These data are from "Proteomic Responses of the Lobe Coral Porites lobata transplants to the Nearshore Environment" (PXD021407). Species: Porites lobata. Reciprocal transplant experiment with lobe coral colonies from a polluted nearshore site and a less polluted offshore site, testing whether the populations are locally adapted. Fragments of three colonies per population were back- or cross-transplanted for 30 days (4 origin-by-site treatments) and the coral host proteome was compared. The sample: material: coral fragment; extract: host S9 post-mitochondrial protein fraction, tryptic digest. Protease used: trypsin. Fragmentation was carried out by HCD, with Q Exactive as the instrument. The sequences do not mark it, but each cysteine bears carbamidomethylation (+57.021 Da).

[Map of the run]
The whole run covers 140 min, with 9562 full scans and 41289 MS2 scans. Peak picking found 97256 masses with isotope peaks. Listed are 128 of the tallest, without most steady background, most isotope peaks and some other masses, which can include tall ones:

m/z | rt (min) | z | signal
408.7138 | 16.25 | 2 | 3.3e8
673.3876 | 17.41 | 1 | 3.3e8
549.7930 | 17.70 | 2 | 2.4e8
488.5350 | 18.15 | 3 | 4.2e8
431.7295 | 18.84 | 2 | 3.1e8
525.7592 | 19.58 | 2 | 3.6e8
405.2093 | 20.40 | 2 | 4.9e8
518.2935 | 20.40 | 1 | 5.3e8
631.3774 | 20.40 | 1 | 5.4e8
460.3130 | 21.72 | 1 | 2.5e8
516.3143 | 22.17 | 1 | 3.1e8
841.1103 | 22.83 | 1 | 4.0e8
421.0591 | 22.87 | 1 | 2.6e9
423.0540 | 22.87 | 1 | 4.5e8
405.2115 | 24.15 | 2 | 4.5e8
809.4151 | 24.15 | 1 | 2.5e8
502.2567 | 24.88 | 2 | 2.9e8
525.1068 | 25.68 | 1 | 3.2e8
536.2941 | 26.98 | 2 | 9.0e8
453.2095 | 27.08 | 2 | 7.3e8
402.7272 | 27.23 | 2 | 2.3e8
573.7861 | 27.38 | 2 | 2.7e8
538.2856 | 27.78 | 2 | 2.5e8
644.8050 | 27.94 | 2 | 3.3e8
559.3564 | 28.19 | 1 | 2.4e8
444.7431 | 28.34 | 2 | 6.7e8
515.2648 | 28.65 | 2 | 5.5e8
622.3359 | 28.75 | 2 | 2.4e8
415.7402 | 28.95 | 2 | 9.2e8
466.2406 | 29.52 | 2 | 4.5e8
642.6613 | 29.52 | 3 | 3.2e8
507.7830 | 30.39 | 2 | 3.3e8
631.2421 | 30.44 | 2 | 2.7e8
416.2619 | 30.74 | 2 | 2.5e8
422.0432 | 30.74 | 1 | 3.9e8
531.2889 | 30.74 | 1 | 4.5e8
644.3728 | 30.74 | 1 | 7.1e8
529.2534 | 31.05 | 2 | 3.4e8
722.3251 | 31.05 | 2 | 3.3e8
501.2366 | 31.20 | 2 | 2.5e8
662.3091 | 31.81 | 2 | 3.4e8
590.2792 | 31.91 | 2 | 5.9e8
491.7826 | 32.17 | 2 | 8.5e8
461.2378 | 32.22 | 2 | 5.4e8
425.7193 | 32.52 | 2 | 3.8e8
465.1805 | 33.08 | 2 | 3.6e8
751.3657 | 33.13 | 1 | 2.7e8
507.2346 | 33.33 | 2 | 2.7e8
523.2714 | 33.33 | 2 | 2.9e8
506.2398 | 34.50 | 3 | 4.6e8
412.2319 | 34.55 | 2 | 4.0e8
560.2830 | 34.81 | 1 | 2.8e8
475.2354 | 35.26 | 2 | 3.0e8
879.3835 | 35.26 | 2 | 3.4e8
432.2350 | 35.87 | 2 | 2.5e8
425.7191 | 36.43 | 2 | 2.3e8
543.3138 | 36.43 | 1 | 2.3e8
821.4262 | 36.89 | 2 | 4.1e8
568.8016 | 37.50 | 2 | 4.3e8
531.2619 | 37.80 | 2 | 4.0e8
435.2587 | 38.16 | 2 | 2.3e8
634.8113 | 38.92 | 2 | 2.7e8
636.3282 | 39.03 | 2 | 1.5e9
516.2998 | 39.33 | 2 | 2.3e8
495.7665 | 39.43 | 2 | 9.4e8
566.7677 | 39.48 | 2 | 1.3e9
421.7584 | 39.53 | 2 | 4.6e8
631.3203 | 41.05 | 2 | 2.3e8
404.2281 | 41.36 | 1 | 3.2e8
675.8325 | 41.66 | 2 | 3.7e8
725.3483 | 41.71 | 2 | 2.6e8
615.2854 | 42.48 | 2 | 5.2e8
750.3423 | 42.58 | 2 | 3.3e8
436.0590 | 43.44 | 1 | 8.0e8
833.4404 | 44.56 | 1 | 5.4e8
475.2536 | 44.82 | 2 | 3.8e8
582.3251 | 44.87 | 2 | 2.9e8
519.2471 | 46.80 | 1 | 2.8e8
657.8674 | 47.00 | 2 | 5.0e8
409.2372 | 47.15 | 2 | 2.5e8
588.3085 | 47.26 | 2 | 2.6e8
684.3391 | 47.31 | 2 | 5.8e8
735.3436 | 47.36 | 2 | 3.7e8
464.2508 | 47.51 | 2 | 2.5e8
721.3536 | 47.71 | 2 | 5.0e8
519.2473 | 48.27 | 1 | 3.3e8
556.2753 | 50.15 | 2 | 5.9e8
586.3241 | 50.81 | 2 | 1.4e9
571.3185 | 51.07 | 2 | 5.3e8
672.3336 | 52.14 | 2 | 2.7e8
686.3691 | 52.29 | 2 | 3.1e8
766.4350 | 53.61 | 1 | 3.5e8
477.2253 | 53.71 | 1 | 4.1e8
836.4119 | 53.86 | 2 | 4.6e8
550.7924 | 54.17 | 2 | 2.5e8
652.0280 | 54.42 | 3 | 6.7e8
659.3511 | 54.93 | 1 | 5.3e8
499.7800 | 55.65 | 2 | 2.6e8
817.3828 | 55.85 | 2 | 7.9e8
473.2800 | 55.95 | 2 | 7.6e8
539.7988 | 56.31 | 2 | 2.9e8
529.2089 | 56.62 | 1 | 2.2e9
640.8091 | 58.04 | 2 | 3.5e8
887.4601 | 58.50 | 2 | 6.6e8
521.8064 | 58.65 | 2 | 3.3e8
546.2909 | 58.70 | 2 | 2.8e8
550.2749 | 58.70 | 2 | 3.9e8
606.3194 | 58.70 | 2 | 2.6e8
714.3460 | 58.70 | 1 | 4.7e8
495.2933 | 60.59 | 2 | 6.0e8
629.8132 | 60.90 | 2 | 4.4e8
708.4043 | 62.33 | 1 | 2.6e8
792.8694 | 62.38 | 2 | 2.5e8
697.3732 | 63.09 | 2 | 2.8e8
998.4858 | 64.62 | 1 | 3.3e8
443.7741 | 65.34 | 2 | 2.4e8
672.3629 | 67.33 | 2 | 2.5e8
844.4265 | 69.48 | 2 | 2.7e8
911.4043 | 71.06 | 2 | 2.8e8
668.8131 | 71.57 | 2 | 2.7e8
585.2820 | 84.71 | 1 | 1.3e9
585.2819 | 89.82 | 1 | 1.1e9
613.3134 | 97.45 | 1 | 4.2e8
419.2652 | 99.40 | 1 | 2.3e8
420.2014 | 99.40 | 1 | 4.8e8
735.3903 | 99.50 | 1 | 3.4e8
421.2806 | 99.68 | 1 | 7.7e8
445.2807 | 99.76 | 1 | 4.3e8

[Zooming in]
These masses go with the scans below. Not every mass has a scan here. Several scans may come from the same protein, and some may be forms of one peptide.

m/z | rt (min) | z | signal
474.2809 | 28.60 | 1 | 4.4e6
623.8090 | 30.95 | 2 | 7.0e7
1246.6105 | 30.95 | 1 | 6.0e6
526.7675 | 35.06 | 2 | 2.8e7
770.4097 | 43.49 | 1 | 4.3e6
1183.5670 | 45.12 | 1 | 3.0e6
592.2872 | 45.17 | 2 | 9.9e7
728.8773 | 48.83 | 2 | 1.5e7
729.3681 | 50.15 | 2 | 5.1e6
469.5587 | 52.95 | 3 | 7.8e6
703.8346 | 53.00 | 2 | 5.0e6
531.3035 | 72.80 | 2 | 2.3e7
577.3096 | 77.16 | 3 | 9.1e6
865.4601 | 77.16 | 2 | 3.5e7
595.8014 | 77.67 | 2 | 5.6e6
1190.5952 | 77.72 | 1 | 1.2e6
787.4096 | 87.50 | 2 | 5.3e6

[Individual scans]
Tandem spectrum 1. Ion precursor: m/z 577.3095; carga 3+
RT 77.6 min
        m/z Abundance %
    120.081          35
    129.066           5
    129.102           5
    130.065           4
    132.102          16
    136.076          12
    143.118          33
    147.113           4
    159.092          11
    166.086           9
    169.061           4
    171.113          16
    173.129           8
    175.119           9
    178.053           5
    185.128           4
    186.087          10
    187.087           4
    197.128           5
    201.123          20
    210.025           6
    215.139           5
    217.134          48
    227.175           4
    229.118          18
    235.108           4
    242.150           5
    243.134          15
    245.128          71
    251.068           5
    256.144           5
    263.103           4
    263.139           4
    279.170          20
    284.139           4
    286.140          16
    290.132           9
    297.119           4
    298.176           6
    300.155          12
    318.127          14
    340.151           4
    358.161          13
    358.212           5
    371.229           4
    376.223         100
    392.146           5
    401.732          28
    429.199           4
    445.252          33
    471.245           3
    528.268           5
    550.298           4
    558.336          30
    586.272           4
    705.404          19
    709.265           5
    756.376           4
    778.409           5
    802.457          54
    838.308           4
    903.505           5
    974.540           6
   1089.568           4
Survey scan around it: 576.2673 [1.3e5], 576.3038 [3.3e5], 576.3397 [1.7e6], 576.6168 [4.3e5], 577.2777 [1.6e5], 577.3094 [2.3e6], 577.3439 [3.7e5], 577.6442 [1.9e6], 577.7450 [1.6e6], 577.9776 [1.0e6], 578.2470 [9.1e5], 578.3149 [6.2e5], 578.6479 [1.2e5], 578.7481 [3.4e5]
ID: AVDLELDATPFLGNVR, probability 0.99
Marked peaks: 120.081 imm(F) | 143.118 a2 | 171.113 b2 | 175.119 y1 | 286.140 b3 | 300.155 int(LDA) | 340.151 int(DLE-18) | 358.161 int(DLE) | 358.212 int(PFL) | 401.732 y7^2+ | 429.199 int(ELDA) | 445.252 y4 | 471.245 int(DLEL) | 528.268 b5 | 558.336 y5 | 705.404 y6 | 756.376 b7 | 802.457 y7 | 903.505 y8 | 974.540 y9 | 1089.568 y10

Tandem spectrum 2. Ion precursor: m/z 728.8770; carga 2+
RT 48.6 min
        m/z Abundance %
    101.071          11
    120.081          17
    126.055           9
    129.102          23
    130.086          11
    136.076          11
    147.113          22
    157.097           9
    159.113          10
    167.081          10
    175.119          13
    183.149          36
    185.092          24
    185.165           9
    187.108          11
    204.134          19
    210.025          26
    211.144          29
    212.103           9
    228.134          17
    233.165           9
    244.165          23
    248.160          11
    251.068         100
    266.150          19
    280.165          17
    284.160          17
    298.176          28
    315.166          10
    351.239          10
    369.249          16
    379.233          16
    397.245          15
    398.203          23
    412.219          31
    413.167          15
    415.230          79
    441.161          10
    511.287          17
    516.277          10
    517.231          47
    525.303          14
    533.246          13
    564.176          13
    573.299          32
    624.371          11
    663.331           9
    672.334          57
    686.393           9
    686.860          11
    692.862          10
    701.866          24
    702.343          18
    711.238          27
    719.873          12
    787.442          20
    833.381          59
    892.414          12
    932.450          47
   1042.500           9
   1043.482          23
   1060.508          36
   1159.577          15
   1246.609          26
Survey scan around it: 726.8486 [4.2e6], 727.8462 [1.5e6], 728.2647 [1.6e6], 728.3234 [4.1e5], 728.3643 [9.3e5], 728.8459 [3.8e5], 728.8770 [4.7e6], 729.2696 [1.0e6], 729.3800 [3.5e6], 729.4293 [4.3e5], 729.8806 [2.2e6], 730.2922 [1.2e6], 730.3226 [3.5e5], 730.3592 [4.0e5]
ID: LPSVQVMEGTPNGK, probability 0.99
Marked peaks: 101.071 imm(Q) | 129.102 y1-18 | 130.086 y1-17 | 147.113 y1 | 157.097 int(PS-28) | 167.081 int(PS-18) | 183.149 a2 | 185.092 int(PS) | 187.108 y2-17 | 204.134 y2 | 211.144 b2 | 212.103 int(PN) | 228.134 int(VQ) | 266.150 int(PSV-18) | 280.165 b3-18 | 284.160 int(PSV) | 298.176 b3 | 315.166 int(SVQ) | 369.249 a4 | 379.233 b4-18 | 397.245 b4 | 398.203 y4-17 | 412.219 int(PSVQ) | 415.230 y4 | 511.287 int(PSVQV) | 516.277 y5 | 525.303 b5 | 573.299 y6 | 624.371 b6 | 663.331 y13-18^2+ | 672.334 y13^2+ | 702.343 y7 | 719.873 p-18^2+ | 833.381 y8 | 932.450 y9 | 1042.500 y10-18 | 1043.482 y10-17 | 1060.508 y10 | 1159.577 y11 | 1246.609 y12

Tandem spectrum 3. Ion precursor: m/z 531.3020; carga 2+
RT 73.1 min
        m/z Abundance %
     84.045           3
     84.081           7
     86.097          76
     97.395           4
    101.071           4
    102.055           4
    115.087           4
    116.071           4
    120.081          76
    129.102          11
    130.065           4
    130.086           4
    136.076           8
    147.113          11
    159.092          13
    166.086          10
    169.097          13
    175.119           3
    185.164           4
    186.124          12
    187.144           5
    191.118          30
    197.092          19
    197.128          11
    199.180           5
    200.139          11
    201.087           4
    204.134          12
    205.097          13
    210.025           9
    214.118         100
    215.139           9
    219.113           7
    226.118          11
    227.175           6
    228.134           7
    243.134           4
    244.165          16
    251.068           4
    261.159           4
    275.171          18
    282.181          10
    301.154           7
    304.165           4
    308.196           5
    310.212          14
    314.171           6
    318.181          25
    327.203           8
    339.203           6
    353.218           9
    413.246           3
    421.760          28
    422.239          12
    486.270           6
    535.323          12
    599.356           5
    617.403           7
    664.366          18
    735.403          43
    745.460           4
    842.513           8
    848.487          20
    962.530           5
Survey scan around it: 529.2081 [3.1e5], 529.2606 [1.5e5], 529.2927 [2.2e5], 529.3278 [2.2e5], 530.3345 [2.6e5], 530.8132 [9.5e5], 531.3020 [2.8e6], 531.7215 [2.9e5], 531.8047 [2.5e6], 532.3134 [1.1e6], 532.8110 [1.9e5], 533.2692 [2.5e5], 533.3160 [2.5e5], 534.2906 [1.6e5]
ID: VNIAELFAGK, probability 0.99
Marked peaks: 84.045 imm(E-18) | 84.081 imm(K-17) | 86.097 imm(L/I) | 102.055 imm(E) | 120.081 imm(F) | 129.102 y1-18 | 130.086 y1-17 | 147.113 y1 | 186.124 a2 | 191.118 int(FA-28) | 197.092 b2-17 | 200.139 int(NI-28) | 201.087 int(AE) | 204.134 y2 | 214.118 b2 | 215.139 int(EL-28) | 219.113 int(FA) | 228.134 int(NI) | 243.134 int(EL) | 261.159 int(LF) | 275.171 y3 | 314.171 int(IAE) | 327.203 b3 | 422.239 y4 | 535.323 y5 | 664.366 y6 | 735.403 y7 | 848.487 y8 | 962.530 y9

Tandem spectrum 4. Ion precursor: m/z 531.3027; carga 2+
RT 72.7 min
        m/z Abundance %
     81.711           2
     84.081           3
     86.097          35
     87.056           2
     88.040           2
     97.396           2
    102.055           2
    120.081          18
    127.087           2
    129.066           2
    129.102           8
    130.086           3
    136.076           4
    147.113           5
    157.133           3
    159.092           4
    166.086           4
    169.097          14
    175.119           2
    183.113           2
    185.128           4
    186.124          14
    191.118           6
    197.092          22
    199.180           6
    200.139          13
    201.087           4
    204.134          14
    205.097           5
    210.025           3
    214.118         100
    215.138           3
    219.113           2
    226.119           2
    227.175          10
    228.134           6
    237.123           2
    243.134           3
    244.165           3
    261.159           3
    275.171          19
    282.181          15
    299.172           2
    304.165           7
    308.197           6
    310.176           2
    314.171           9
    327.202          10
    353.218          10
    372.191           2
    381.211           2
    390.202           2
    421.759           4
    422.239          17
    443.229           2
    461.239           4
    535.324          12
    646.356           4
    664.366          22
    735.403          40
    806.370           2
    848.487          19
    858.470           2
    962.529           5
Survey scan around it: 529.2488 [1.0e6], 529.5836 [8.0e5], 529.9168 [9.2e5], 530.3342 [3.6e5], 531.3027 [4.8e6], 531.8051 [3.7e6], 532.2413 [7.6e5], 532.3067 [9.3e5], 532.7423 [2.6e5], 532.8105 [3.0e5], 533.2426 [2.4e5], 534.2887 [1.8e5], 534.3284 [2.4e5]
The same precursor as scan 3 and at about the same time. The peaks in common include scan 3's y2, y3, y4, y5, y6, y7, y8 and y9.
ID: VNIAELFAGK, probability 0.99
Marked peaks: 84.081 imm(K-17) | 86.097 imm(L/I) | 87.056 imm(N) | 102.055 imm(E) | 120.081 imm(F) | 129.066 int(AG) | 129.102 y1-18 | 130.086 y1-17 | 147.113 y1 | 157.133 int(IA-28) | 185.128 int(IA) | 186.124 a2 | 191.118 int(FA-28) | 197.092 b2-17 | 200.139 int(NI-28) | 201.087 int(AE) | 204.134 y2 | 214.118 b2 | 215.138 int(EL-28) | 219.113 int(FA) | 228.134 int(NI) | 243.134 int(EL) | 261.159 int(LF) | 275.171 y3 | 299.172 int(NIA) | 310.176 b3-17 | 314.171 int(IAE) | 327.202 b3 | 372.191 int(ELF-18) | 381.211 b4-17 | 390.202 int(ELF) | 422.239 y4 | 461.239 int(AELF) | 535.324 y5 | 646.356 y6-18 | 664.366 y6 | 735.403 y7 | 848.487 y8 | 858.470 b8 | 962.529 y9

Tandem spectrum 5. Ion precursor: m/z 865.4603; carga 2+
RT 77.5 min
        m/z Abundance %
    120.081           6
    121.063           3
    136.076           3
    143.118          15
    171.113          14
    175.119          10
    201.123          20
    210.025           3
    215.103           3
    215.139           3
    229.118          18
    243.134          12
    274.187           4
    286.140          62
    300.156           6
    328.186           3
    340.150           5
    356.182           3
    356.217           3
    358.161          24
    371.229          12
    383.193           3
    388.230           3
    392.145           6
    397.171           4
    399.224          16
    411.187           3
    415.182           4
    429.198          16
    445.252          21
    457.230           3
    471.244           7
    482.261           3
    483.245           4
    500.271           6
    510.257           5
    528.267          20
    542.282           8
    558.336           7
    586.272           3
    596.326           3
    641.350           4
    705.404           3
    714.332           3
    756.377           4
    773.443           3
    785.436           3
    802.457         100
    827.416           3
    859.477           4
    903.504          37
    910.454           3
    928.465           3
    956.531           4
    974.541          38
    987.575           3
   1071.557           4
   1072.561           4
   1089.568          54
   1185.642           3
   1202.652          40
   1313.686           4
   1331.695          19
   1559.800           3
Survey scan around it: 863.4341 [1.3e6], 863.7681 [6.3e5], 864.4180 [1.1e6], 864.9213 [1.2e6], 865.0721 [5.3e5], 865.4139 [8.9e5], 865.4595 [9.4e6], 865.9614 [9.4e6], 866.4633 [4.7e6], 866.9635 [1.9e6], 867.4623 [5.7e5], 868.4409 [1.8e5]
Same neutral mass as scan 1, at another charge and at about the same time. Recurring here: that scan's y1, y4, y5, y6, y7, y8, y9 and y10.
ID: AVDLELDATPFLGNVR, probability 0.99
Marked peaks: 120.081 imm(F) | 143.118 a2 | 171.113 b2 | 175.119 y1 | 201.123 int(DL-28) | 215.103 int(VD) | 215.139 int(LE-28) | 229.118 int(DL) | 243.134 int(LE) | 274.187 y2 | 286.140 b3 | 300.156 int(LDA) | 328.186 int(VDL) | 340.150 int(DLE-18) | 356.217 int(LEL) | 358.161 int(DLE) | 371.229 a4 | 388.230 y3 | 399.224 b4 | 429.198 int(ELDA) | 445.252 y4 | 457.230 int(VDLE) | 471.244 int(DLEL) | 500.271 a5 | 510.257 b5-18 | 528.267 b5 | 558.336 y5 | 641.350 b6 | 705.404 y6 | 756.377 b7 | 785.436 y7-17 | 802.457 y7 | 827.416 b8 | 903.504 y8 | 910.454 b9-18 | 928.465 b9 | 956.531 y9-18 | 974.541 y9 | 1071.557 y10-18 | 1072.561 y10-18 isotope | 1089.568 y10 | 1202.652 y11 | 1313.686 y12-18 | 1331.695 y12 | 1559.800 y14

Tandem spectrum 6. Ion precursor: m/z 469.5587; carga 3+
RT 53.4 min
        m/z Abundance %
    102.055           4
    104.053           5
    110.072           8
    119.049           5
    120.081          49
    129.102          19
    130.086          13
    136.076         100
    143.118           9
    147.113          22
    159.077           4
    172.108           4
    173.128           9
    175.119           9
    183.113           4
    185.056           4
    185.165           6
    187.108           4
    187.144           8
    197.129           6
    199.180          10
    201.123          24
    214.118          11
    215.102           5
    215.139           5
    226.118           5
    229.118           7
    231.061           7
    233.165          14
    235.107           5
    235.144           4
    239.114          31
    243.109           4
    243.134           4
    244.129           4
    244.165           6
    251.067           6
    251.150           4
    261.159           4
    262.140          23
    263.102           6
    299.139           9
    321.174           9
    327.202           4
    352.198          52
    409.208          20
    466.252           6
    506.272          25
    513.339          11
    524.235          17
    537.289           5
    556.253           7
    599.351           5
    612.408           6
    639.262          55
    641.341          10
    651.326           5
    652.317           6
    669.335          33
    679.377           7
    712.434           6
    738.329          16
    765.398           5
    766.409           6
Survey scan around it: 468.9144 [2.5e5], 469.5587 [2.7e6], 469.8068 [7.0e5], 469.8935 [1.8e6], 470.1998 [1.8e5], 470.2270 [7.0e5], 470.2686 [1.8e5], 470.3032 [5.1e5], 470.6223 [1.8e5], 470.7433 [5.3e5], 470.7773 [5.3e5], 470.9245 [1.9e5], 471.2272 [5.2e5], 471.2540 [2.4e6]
ID: THLPGYVDDFDK, probability 0.99
Marked peaks: 110.072 imm(H) | 120.081 imm(F) | 129.102 y1-18 | 130.086 y1-17 | 136.076 imm(Y) | 147.113 y1 | 187.108 int(VD-28) | 215.102 int(VD) | 231.061 int(DD) | 235.107 int(DF-28) | 239.114 b2 | 244.129 y2-18 | 251.150 int(HL) | 262.140 y2 | 263.102 int(DF) | 352.198 b3 | 409.208 y3 | 506.272 b5 | 524.235 y4 | 639.262 y5 | 641.341 a6 | 651.326 b6-18 | 669.335 b6 | 738.329 y6

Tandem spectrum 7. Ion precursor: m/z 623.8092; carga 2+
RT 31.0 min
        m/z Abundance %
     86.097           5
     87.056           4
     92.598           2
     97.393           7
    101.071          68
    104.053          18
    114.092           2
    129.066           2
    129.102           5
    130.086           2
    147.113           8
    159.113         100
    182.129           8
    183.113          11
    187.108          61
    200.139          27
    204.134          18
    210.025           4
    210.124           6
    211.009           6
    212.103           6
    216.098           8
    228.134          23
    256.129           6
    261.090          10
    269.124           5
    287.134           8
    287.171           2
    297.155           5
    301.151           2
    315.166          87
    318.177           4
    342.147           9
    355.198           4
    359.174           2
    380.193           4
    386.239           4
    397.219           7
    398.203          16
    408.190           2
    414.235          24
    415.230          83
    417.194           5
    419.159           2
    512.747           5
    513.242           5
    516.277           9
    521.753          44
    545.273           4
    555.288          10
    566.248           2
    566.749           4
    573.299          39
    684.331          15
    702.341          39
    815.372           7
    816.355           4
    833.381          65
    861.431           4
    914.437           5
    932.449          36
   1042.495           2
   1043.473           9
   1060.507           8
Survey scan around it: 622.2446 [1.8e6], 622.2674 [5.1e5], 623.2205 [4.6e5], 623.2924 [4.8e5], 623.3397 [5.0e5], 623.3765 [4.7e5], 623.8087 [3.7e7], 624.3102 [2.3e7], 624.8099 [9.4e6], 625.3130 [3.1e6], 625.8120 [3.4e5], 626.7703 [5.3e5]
Compared with scan 2, this peptide measures about 210.14 Da lighter. The peaks in common include that scan's y2, y4, y5, y6, y7, y8, y9 and y10. Shifted by that mass: scan 2's b4 to 187.108 (b2 here), b5 to 315.166 (b3 here), b6 to 414.235 (b4 here).
ID: SVQVMEGTPNGK, probability 0.99
Marked peaks: 87.056 imm(N) | 101.071 imm(Q) | 104.053 imm(M) | 129.102 y1-18 | 130.086 y1-17 | 147.113 y1 | 159.113 a2 | 187.108 b2 | 200.139 int(VQ-28) | 204.134 y2 | 212.103 int(PN) | 228.134 int(VQ) | 256.129 int(GTP) | 261.090 int(ME) | 269.124 int(PNG) | 287.171 a3 | 297.155 b3-18 | 301.151 y3-17 | 315.166 b3 | 318.177 y3 | 359.174 int(QVM) | 386.239 a4 | 397.219 y4-18 | 398.203 y4-17 | 408.190 y8-18^2+ | 414.235 b4 | 415.230 y4 | 417.194 y8^2+ | 419.159 int(MEGT) | 516.277 y5 | 521.753 y10-18^2+ | 545.273 b5 | 555.288 y6-18 | 573.299 y6 | 684.331 y7-18 | 702.341 y7 | 816.355 y8-17 | 833.381 y8 | 914.437 y9-18 | 932.449 y9 | 1042.495 y10-18 | 1043.473 b10 | 1060.507 y10

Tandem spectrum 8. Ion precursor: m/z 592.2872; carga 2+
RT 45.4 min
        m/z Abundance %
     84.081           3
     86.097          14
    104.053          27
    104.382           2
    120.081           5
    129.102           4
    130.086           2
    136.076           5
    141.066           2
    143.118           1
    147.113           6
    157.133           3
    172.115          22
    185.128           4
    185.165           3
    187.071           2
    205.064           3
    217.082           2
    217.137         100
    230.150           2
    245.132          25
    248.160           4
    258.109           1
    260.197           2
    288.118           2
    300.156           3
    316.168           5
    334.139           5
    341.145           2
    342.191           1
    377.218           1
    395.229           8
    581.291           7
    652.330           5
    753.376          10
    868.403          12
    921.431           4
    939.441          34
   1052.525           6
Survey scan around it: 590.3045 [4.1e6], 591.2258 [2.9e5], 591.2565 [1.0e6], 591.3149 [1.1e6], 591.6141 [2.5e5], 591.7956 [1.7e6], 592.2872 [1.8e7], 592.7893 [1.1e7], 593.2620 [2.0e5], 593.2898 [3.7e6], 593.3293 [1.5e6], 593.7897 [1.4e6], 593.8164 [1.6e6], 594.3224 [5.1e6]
ID: MLADTAGEFTK, probability 0.99
Marked peaks: 84.081 imm(K-17) | 86.097 imm(L/I) | 104.053 imm(M) | 120.081 imm(F) | 129.102 y1-18 | 130.086 y1-17 | 147.113 y1 | 157.133 int(LA-28) | 185.128 int(LA) | 187.071 int(AD) | 217.082 int(DT) | 217.137 a2 | 230.150 y2-18 | 245.132 b2 | 248.160 y2 | 258.109 int(AGE) | 288.118 int(ADT) | 300.156 int(LAD) | 316.168 b3 | 334.139 int(GEF) | 377.218 y3-18 | 395.229 y3 | 581.291 y5 | 652.330 y6 | 753.376 y7 | 868.403 y8 | 921.431 y9-18 | 939.441 y9 | 1052.525 y10

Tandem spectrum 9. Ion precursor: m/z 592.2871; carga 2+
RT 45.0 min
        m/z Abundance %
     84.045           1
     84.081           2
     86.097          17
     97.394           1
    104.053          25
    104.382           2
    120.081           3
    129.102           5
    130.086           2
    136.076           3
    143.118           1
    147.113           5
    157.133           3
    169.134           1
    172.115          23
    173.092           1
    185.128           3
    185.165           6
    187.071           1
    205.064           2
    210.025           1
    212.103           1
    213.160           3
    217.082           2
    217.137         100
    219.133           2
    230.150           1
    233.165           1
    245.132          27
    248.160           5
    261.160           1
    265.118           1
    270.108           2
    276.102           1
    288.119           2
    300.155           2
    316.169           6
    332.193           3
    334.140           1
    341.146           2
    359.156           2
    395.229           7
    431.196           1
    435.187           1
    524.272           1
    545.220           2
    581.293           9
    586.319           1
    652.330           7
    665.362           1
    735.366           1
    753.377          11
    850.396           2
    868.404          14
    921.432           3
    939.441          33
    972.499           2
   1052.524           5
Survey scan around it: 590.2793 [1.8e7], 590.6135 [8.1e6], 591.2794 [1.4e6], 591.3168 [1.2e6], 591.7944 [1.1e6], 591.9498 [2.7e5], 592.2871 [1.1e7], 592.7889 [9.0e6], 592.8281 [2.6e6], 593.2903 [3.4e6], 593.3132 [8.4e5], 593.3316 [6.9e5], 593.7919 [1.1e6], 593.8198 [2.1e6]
Same precursor as scan 8 and at about the same time. The peaks in common include that scan's y2, y3, y5, y6, y7, y8, y9 and y10.
ID: MLADTAGEFTK, probability 0.99
Marked peaks: 84.045 imm(E-18) | 84.081 imm(K-17) | 86.097 imm(L/I) | 104.053 imm(M) | 120.081 imm(F) | 129.102 y1-18 | 130.086 y1-17 | 147.113 y1 | 157.133 int(LA-28) | 173.092 int(TA) | 185.128 int(LA) | 187.071 int(AD) | 217.082 int(DT) | 217.137 a2 | 230.150 y2-18 | 245.132 b2 | 248.160 y2 | 270.108 int(ADT-18) | 288.119 int(ADT) | 300.155 int(LAD) | 316.169 b3 | 334.140 int(GEF) | 359.156 int(ADTA) | 395.229 y3 | 431.196 b4 | 435.187 int(GEFT) | 524.272 y4 | 581.293 y5 | 652.330 y6 | 735.366 y7-18 | 753.377 y7 | 850.396 y8-18 | 868.404 y8 | 921.432 y9-18 | 939.441 y9 | 1052.524 y10

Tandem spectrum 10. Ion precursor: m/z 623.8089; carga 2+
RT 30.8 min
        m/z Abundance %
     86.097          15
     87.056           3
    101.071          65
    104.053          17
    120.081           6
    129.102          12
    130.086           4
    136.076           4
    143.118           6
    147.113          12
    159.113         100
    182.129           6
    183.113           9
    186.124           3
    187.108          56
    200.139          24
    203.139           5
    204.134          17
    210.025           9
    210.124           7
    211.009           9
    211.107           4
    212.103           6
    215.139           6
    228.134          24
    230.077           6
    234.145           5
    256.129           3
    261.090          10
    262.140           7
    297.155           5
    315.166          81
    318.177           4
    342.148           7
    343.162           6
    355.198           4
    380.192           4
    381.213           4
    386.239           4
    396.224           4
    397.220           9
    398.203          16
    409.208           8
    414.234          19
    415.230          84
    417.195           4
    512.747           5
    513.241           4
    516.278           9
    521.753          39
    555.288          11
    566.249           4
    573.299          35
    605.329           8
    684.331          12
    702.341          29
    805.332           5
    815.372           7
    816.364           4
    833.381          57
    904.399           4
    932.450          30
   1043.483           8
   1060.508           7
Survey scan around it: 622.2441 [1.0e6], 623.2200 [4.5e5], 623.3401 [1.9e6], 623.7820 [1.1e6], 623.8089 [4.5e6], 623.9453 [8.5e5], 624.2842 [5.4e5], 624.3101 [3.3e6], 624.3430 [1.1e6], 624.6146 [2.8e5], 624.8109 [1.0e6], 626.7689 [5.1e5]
The same precursor as scan 7 and at about the same time. Recurring here: scan 7's y4, y5, y6, y7, y8, y8^2+, y9 and y10.
ID: SVQVMEGTPNGK, probability 0.99
Marked peaks: 87.056 imm(N) | 101.071 imm(Q) | 104.053 imm(M) | 129.102 y1-18 | 130.086 y1-17 | 147.113 y1 | 159.113 a2 | 186.124 y2-18 | 187.108 b2 | 200.139 int(VQ-28) | 204.134 y2 | 212.103 int(PN) | 228.134 int(VQ) | 256.129 int(GTP) | 261.090 int(ME) | 297.155 b3-18 | 315.166 b3 | 318.177 y3 | 343.162 y7-17^2+ | 386.239 a4 | 396.224 b4-18 | 397.220 y4-18 | 398.203 y4-17 | 414.234 b4 | 415.230 y4 | 417.195 y8^2+ | 516.278 y5 | 521.753 y10-18^2+ | 555.288 y6-18 | 573.299 y6 | 684.331 y7-18 | 702.341 y7 | 833.381 y8 | 932.450 y9 | 1043.483 b10 | 1060.508 y10

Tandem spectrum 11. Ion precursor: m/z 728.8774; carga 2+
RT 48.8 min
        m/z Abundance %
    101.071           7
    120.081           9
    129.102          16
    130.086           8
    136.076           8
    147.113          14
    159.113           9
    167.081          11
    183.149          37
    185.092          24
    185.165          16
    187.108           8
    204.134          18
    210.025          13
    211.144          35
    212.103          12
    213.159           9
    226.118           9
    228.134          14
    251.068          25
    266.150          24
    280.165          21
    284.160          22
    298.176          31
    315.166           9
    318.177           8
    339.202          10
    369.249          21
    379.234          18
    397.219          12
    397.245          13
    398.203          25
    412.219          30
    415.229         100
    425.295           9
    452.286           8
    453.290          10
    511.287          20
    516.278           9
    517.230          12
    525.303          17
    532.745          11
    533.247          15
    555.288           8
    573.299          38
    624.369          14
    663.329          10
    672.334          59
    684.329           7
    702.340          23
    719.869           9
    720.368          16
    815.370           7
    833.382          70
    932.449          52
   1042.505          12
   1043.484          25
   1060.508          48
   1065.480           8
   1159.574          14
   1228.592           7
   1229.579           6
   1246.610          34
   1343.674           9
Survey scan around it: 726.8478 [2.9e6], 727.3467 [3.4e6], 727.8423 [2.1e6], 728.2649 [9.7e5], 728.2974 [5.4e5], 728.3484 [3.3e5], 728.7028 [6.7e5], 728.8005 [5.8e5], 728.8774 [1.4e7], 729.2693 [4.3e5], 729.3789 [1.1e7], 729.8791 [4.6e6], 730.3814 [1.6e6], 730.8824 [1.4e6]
The same precursor as scan 2 and at about the same time. The peaks in common include scan 2's y6, y7, y8, y9, y10, y11, y12 and y13^2+.
ID: LPSVQVMEGTPNGK, probability 0.99
Marked peaks: 101.071 imm(Q) | 129.102 y1-18 | 130.086 y1-17 | 147.113 y1 | 167.081 int(PS-18) | 183.149 a2 | 185.092 int(PS) | 187.108 y2-17 | 204.134 y2 | 211.144 b2 | 212.103 int(PN) | 228.134 int(VQ) | 266.150 int(PSV-18) | 280.165 b3-18 | 284.160 int(PSV) | 298.176 b3 | 315.166 int(SVQ) | 318.177 y3 | 369.249 a4 | 379.234 b4-18 | 397.219 y4-18 | 397.245 b4 | 398.203 y4-17 | 412.219 int(PSVQ) | 415.229 y4 | 511.287 int(PSVQV) | 516.278 y5 | 525.303 b5 | 555.288 y6-18 | 573.299 y6 | 624.369 b6 | 663.329 y13-18^2+ | 672.334 y13^2+ | 684.329 y7-18 | 702.340 y7 | 719.869 p-18^2+ | 720.368 p-17^2+ | 815.370 y8-18 | 833.382 y8 | 932.449 y9 | 1043.484 y10-17 | 1060.508 y10 | 1159.574 y11 | 1228.592 y12-18 | 1229.579 y12-17 | 1246.610 y12

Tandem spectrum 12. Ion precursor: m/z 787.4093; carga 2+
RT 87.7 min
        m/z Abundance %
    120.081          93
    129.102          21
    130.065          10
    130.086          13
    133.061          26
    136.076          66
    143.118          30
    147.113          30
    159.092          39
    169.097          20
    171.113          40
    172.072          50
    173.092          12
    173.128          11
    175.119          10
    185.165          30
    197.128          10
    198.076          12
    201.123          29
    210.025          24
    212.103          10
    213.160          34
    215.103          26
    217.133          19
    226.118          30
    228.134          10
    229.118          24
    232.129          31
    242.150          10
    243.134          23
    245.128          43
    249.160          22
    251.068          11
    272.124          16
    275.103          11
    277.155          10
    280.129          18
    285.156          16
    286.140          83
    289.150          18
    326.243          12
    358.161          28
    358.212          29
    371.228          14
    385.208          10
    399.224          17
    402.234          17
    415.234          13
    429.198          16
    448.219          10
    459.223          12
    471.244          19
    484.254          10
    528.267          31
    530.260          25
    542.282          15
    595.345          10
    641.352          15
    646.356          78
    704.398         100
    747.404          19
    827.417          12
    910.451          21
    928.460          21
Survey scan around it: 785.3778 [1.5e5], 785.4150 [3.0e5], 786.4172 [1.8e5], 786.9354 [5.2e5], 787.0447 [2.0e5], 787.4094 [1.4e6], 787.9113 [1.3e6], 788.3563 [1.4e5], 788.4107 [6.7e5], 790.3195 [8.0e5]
Compared with scan 5, this peptide measures about 156.10 Da lighter. Recurring here: that scan's b2, b3, b4, b5, b6, b8 and b9. Moved by the same mass: that scan's y3 to 232.129 (y2 here), y4 to 289.150 (y3 here), y5 to 402.234 (y4 here), y7 to 646.356 (y6 here), y8 to 747.404 (y7 here).
ID: AVDLELDATPFLGNV, probability 0.99
Marked peaks: 120.081 imm(F) | 143.118 a2 | 171.113 b2 | 215.103 y2-17 | 232.129 y2 | 272.124 y3-17 | 285.156 int(LGN) | 286.140 b3 | 289.150 y3 | 358.161 int(DLE) | 358.212 int(PFL) | 371.228 a4 | 385.208 y4-17 | 399.224 b4 | 402.234 y4 | 415.234 int(PFLG) | 429.198 int(ELDA) | 471.244 int(DLEL) | 528.267 b5 | 641.352 b6 | 646.356 y6 | 747.404 y7 | 827.417 b8 | 910.451 b9-18 | 928.460 b9

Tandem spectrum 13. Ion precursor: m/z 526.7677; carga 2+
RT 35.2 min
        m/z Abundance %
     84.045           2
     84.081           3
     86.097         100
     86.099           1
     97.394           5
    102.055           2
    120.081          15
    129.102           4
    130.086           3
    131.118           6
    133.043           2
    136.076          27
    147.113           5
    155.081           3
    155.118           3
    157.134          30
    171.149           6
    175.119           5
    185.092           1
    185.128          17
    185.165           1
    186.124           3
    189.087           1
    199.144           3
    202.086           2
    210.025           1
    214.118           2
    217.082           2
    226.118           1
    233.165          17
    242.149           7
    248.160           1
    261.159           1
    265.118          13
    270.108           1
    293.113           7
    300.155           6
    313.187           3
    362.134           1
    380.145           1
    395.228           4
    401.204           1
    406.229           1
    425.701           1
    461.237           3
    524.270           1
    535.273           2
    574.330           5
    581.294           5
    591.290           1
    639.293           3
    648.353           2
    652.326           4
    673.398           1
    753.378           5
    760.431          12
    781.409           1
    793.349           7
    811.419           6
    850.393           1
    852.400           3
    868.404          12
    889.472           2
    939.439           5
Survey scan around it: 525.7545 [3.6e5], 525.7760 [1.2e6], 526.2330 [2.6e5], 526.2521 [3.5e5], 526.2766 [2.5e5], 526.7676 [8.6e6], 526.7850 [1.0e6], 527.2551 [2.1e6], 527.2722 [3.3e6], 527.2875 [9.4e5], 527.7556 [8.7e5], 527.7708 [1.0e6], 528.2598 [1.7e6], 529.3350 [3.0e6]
Against scan 9, the neutral mass is about 131.04 Da lighter. Shared peaks include scan 9's y2, y3, y4, y5, y6, y7, y8 and y9. Moved by the same mass: scan 9's b3 to 185.128 (b2 here), b4 to 300.155 (b3 here).
ID: LADTAGEFTK, probability 0.99
Marked peaks: 84.045 imm(E-18) | 84.081 imm(K-17) | 86.097 imm(L/I) | 102.055 imm(E) | 120.081 imm(F) | 129.102 y1-18 | 130.086 y1-17 | 147.113 y1 | 157.134 a2 | 185.128 b2 | 189.087 int(DT-28) | 217.082 int(DT) | 248.160 y2 | 300.155 b3 | 395.228 y3 | 401.204 b4 | 425.701 y8-18^2+ | 524.270 y4 | 581.294 y5 | 652.326 y6 | 753.378 y7 | 850.393 y8-18 | 868.404 y8 | 939.439 y9

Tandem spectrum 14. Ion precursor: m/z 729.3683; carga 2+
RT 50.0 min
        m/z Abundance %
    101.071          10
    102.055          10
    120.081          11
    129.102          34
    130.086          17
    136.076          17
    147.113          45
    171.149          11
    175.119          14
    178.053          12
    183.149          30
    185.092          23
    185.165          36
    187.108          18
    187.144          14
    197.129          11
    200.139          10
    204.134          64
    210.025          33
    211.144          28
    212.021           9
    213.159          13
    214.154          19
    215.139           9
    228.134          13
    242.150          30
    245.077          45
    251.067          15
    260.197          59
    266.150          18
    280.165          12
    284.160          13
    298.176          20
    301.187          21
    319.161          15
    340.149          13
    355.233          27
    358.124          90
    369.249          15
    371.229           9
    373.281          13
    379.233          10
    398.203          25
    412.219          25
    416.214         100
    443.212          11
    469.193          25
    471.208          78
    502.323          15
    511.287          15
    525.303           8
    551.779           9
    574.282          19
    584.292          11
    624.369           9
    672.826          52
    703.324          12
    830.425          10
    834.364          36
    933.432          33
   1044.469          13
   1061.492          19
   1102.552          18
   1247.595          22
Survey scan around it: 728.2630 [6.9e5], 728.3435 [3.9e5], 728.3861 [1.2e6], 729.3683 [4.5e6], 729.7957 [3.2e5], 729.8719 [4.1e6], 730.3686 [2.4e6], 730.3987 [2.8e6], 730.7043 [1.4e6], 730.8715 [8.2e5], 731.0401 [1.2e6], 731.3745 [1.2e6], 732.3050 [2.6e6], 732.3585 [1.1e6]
Compared with scan 11, the neutral mass is about 0.98 Da heavier. The peaks in common include scan 11's b2, b3, b5, b6, y1 and y2. Moved by the same mass: that scan's y3 to 319.161, y4 to 416.214, y6 to 574.282, y7 to 703.324, y8 to 834.364.
ID: LPSVQVMEGTPN(deam)GK, probability 0.99
Marked peaks: 101.071 imm(Q) | 102.055 imm(E) | 129.102 y1-18 | 130.086 y1-17 | 147.113 y1 | 183.149 a2 | 187.108 y2-17 | 204.134 y2 | 211.144 b2 | 266.150 int(PSV-18) | 280.165 b3-18 | 284.160 int(PSV) | 298.176 b3 | 319.161 y3 | 379.233 b4-18 | 398.203 y4-18 | 412.219 int(PSVQ) | 416.214 y4 | 511.287 int(PSVQV) | 525.303 b5 | 574.282 y6 | 624.369 b6 | 672.826 y13^2+ | 703.324 y7 | 834.364 y8 | 933.432 y9 | 1044.469 y10-17 | 1061.492 y10 | 1247.595 y12

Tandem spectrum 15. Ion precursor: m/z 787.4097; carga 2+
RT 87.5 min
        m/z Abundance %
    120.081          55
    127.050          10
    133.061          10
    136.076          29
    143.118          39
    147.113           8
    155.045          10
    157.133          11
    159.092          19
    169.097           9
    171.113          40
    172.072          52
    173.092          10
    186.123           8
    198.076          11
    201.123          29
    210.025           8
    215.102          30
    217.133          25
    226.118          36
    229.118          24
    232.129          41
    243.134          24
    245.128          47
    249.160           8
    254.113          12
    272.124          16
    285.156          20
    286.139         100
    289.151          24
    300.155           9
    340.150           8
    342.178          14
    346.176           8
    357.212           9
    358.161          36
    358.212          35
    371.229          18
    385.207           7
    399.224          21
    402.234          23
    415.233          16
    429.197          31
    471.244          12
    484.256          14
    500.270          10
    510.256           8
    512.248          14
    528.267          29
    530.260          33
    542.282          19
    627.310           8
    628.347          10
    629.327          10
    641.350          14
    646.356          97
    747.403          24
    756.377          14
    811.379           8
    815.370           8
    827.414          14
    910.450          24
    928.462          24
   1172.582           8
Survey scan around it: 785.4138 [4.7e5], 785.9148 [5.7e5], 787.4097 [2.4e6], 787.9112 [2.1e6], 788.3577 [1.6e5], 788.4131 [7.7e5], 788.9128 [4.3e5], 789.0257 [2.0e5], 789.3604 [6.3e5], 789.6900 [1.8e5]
Same precursor as scan 12 and at about the same time. Shared peaks include that scan's b6, b8, b9, y2, y3, y4, y6 and y7.
ID: AVDLELDATPFLGNV, probability 0.99
Marked peaks: 120.081 imm(F) | 143.118 a2 | 171.113 b2 | 172.072 int(GN) | 173.092 int(AT) | 201.123 int(DL-28) | 215.102 y2-17 | 217.133 int(PF-28) | 229.118 int(DL) | 232.129 y2 | 243.134 int(LE) | 245.128 int(PF) | 272.124 y3-17 | 285.156 int(LGN) | 286.139 b3 | 289.151 y3 | 300.155 int(LDA) | 340.150 int(DLE-18) | 346.176 int(TPF) | 358.161 int(DLE) | 358.212 int(PFL) | 371.229 a4 | 385.207 y4-17 | 399.224 b4 | 402.234 y4 | 415.233 int(PFLG) | 429.197 int(ELDA) | 471.244 int(DLEL) | 500.270 a5 | 510.256 b5-18 | 528.267 b5 | 629.327 y6-17 | 641.350 b6 | 646.356 y6 | 747.403 y7 | 756.377 b7 | 827.414 b8 | 910.450 b9-18 | 928.462 b9 | 1172.582 b11

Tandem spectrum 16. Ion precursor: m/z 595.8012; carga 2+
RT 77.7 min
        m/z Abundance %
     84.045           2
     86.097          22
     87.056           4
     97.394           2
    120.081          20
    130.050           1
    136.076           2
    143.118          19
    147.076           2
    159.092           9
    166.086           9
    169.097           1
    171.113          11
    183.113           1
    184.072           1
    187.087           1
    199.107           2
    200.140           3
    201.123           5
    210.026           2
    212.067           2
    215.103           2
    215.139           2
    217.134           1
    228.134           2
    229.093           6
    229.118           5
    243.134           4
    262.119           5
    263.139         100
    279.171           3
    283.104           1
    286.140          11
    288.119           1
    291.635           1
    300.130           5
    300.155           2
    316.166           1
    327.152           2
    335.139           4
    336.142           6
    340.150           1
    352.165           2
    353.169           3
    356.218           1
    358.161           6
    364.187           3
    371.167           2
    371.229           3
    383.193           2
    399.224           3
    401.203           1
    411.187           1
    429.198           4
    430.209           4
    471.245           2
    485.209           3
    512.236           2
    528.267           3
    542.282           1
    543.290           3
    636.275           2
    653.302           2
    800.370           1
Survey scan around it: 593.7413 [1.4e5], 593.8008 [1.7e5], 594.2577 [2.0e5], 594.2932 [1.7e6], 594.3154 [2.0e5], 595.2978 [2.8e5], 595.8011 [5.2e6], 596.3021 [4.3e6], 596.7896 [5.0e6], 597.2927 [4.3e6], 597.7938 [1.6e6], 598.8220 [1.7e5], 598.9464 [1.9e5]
Compared with scan 12, this peptide measures about 383.22 Da lighter. The peaks in common include that scan's b2, b3, b4 and b5. Shifted by that mass: scan 12's y6 to 263.139 (y2 here), y7 to 364.187 (y3 here).
ID: AVDLELDATPF, probability 0.99
Marked peaks: 84.045 imm(E-18) | 86.097 imm(L/I) | 120.081 imm(F) | 143.118 a2 | 166.086 y1 | 171.113 b2 | 199.107 int(TP) | 201.123 int(DL-28) | 215.103 int(VD) | 215.139 int(LE-28) | 229.118 int(DL) | 243.134 int(LE) | 263.139 y2 | 286.140 b3 | 288.119 int(DAT) | 300.155 int(LDA) | 340.150 int(DLE-18) | 356.218 int(LEL) | 358.161 int(DLE) | 364.187 y3 | 371.229 a4 | 399.224 b4 | 401.203 int(LDAT) | 429.198 int(ELDA) | 471.245 int(DLEL) | 528.267 b5

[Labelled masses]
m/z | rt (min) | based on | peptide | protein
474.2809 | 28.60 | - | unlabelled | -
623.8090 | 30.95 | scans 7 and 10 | SVQVMEGTPNGK | Peroxiredoxin-5 (A0ABN8NMZ8)
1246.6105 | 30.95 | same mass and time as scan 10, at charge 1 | SVQVMEGTPNGK | Peroxiredoxin-5 (A0ABN8NMZ8)
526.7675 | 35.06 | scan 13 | LADTAGEFTK | Peroxiredoxin-5 (A0ABN8NMZ8)
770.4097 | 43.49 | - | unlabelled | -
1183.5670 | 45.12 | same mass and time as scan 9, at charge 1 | MLADTAGEFTK | Peroxiredoxin-5 (A0ABN8NMZ8)
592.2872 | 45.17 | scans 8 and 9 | MLADTAGEFTK | Peroxiredoxin-5 (A0ABN8NMZ8)
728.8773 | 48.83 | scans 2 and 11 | LPSVQVMEGTPNGK | Peroxiredoxin-5 (A0ABN8NMZ8)
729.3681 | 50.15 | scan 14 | LPSVQVMEGTPN(deam)GK | Peroxiredoxin-5 (A0ABN8NMZ8)
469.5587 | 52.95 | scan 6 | THLPGYVDDFDK | Peroxiredoxin-5 (A0ABN8NMZ8)
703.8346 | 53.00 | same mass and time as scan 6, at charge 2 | THLPGYVDDFDK | Peroxiredoxin-5 (A0ABN8NMZ8)
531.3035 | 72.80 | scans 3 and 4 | VNIAELFAGK | Peroxiredoxin-5 (A0ABN8NMZ8)
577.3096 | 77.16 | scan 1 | AVDLELDATPFLGNVR | Peroxiredoxin-5 (A0ABN8NMZ8)
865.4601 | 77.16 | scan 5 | AVDLELDATPFLGNVR | Peroxiredoxin-5 (A0ABN8NMZ8)
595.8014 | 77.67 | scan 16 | AVDLELDATPF | Peroxiredoxin-5 (A0ABN8NMZ8)
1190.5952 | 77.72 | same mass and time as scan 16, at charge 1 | AVDLELDATPF | Peroxiredoxin-5 (A0ABN8NMZ8)
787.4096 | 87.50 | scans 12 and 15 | AVDLELDATPFLGNV | Peroxiredoxin-5 (A0ABN8NMZ8)

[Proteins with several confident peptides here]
- Scans 1, 2, 3, 4, 5, 6, 7, 8, 9, 10, 11, 12, 13, 14, 15 and 16: 9 peptides of Peroxiredoxin-5 (PLOB_00022057, A0ABN8NMZ8). These scans cover residues 35-58, 76-87 and 123-149 of its 186 residues.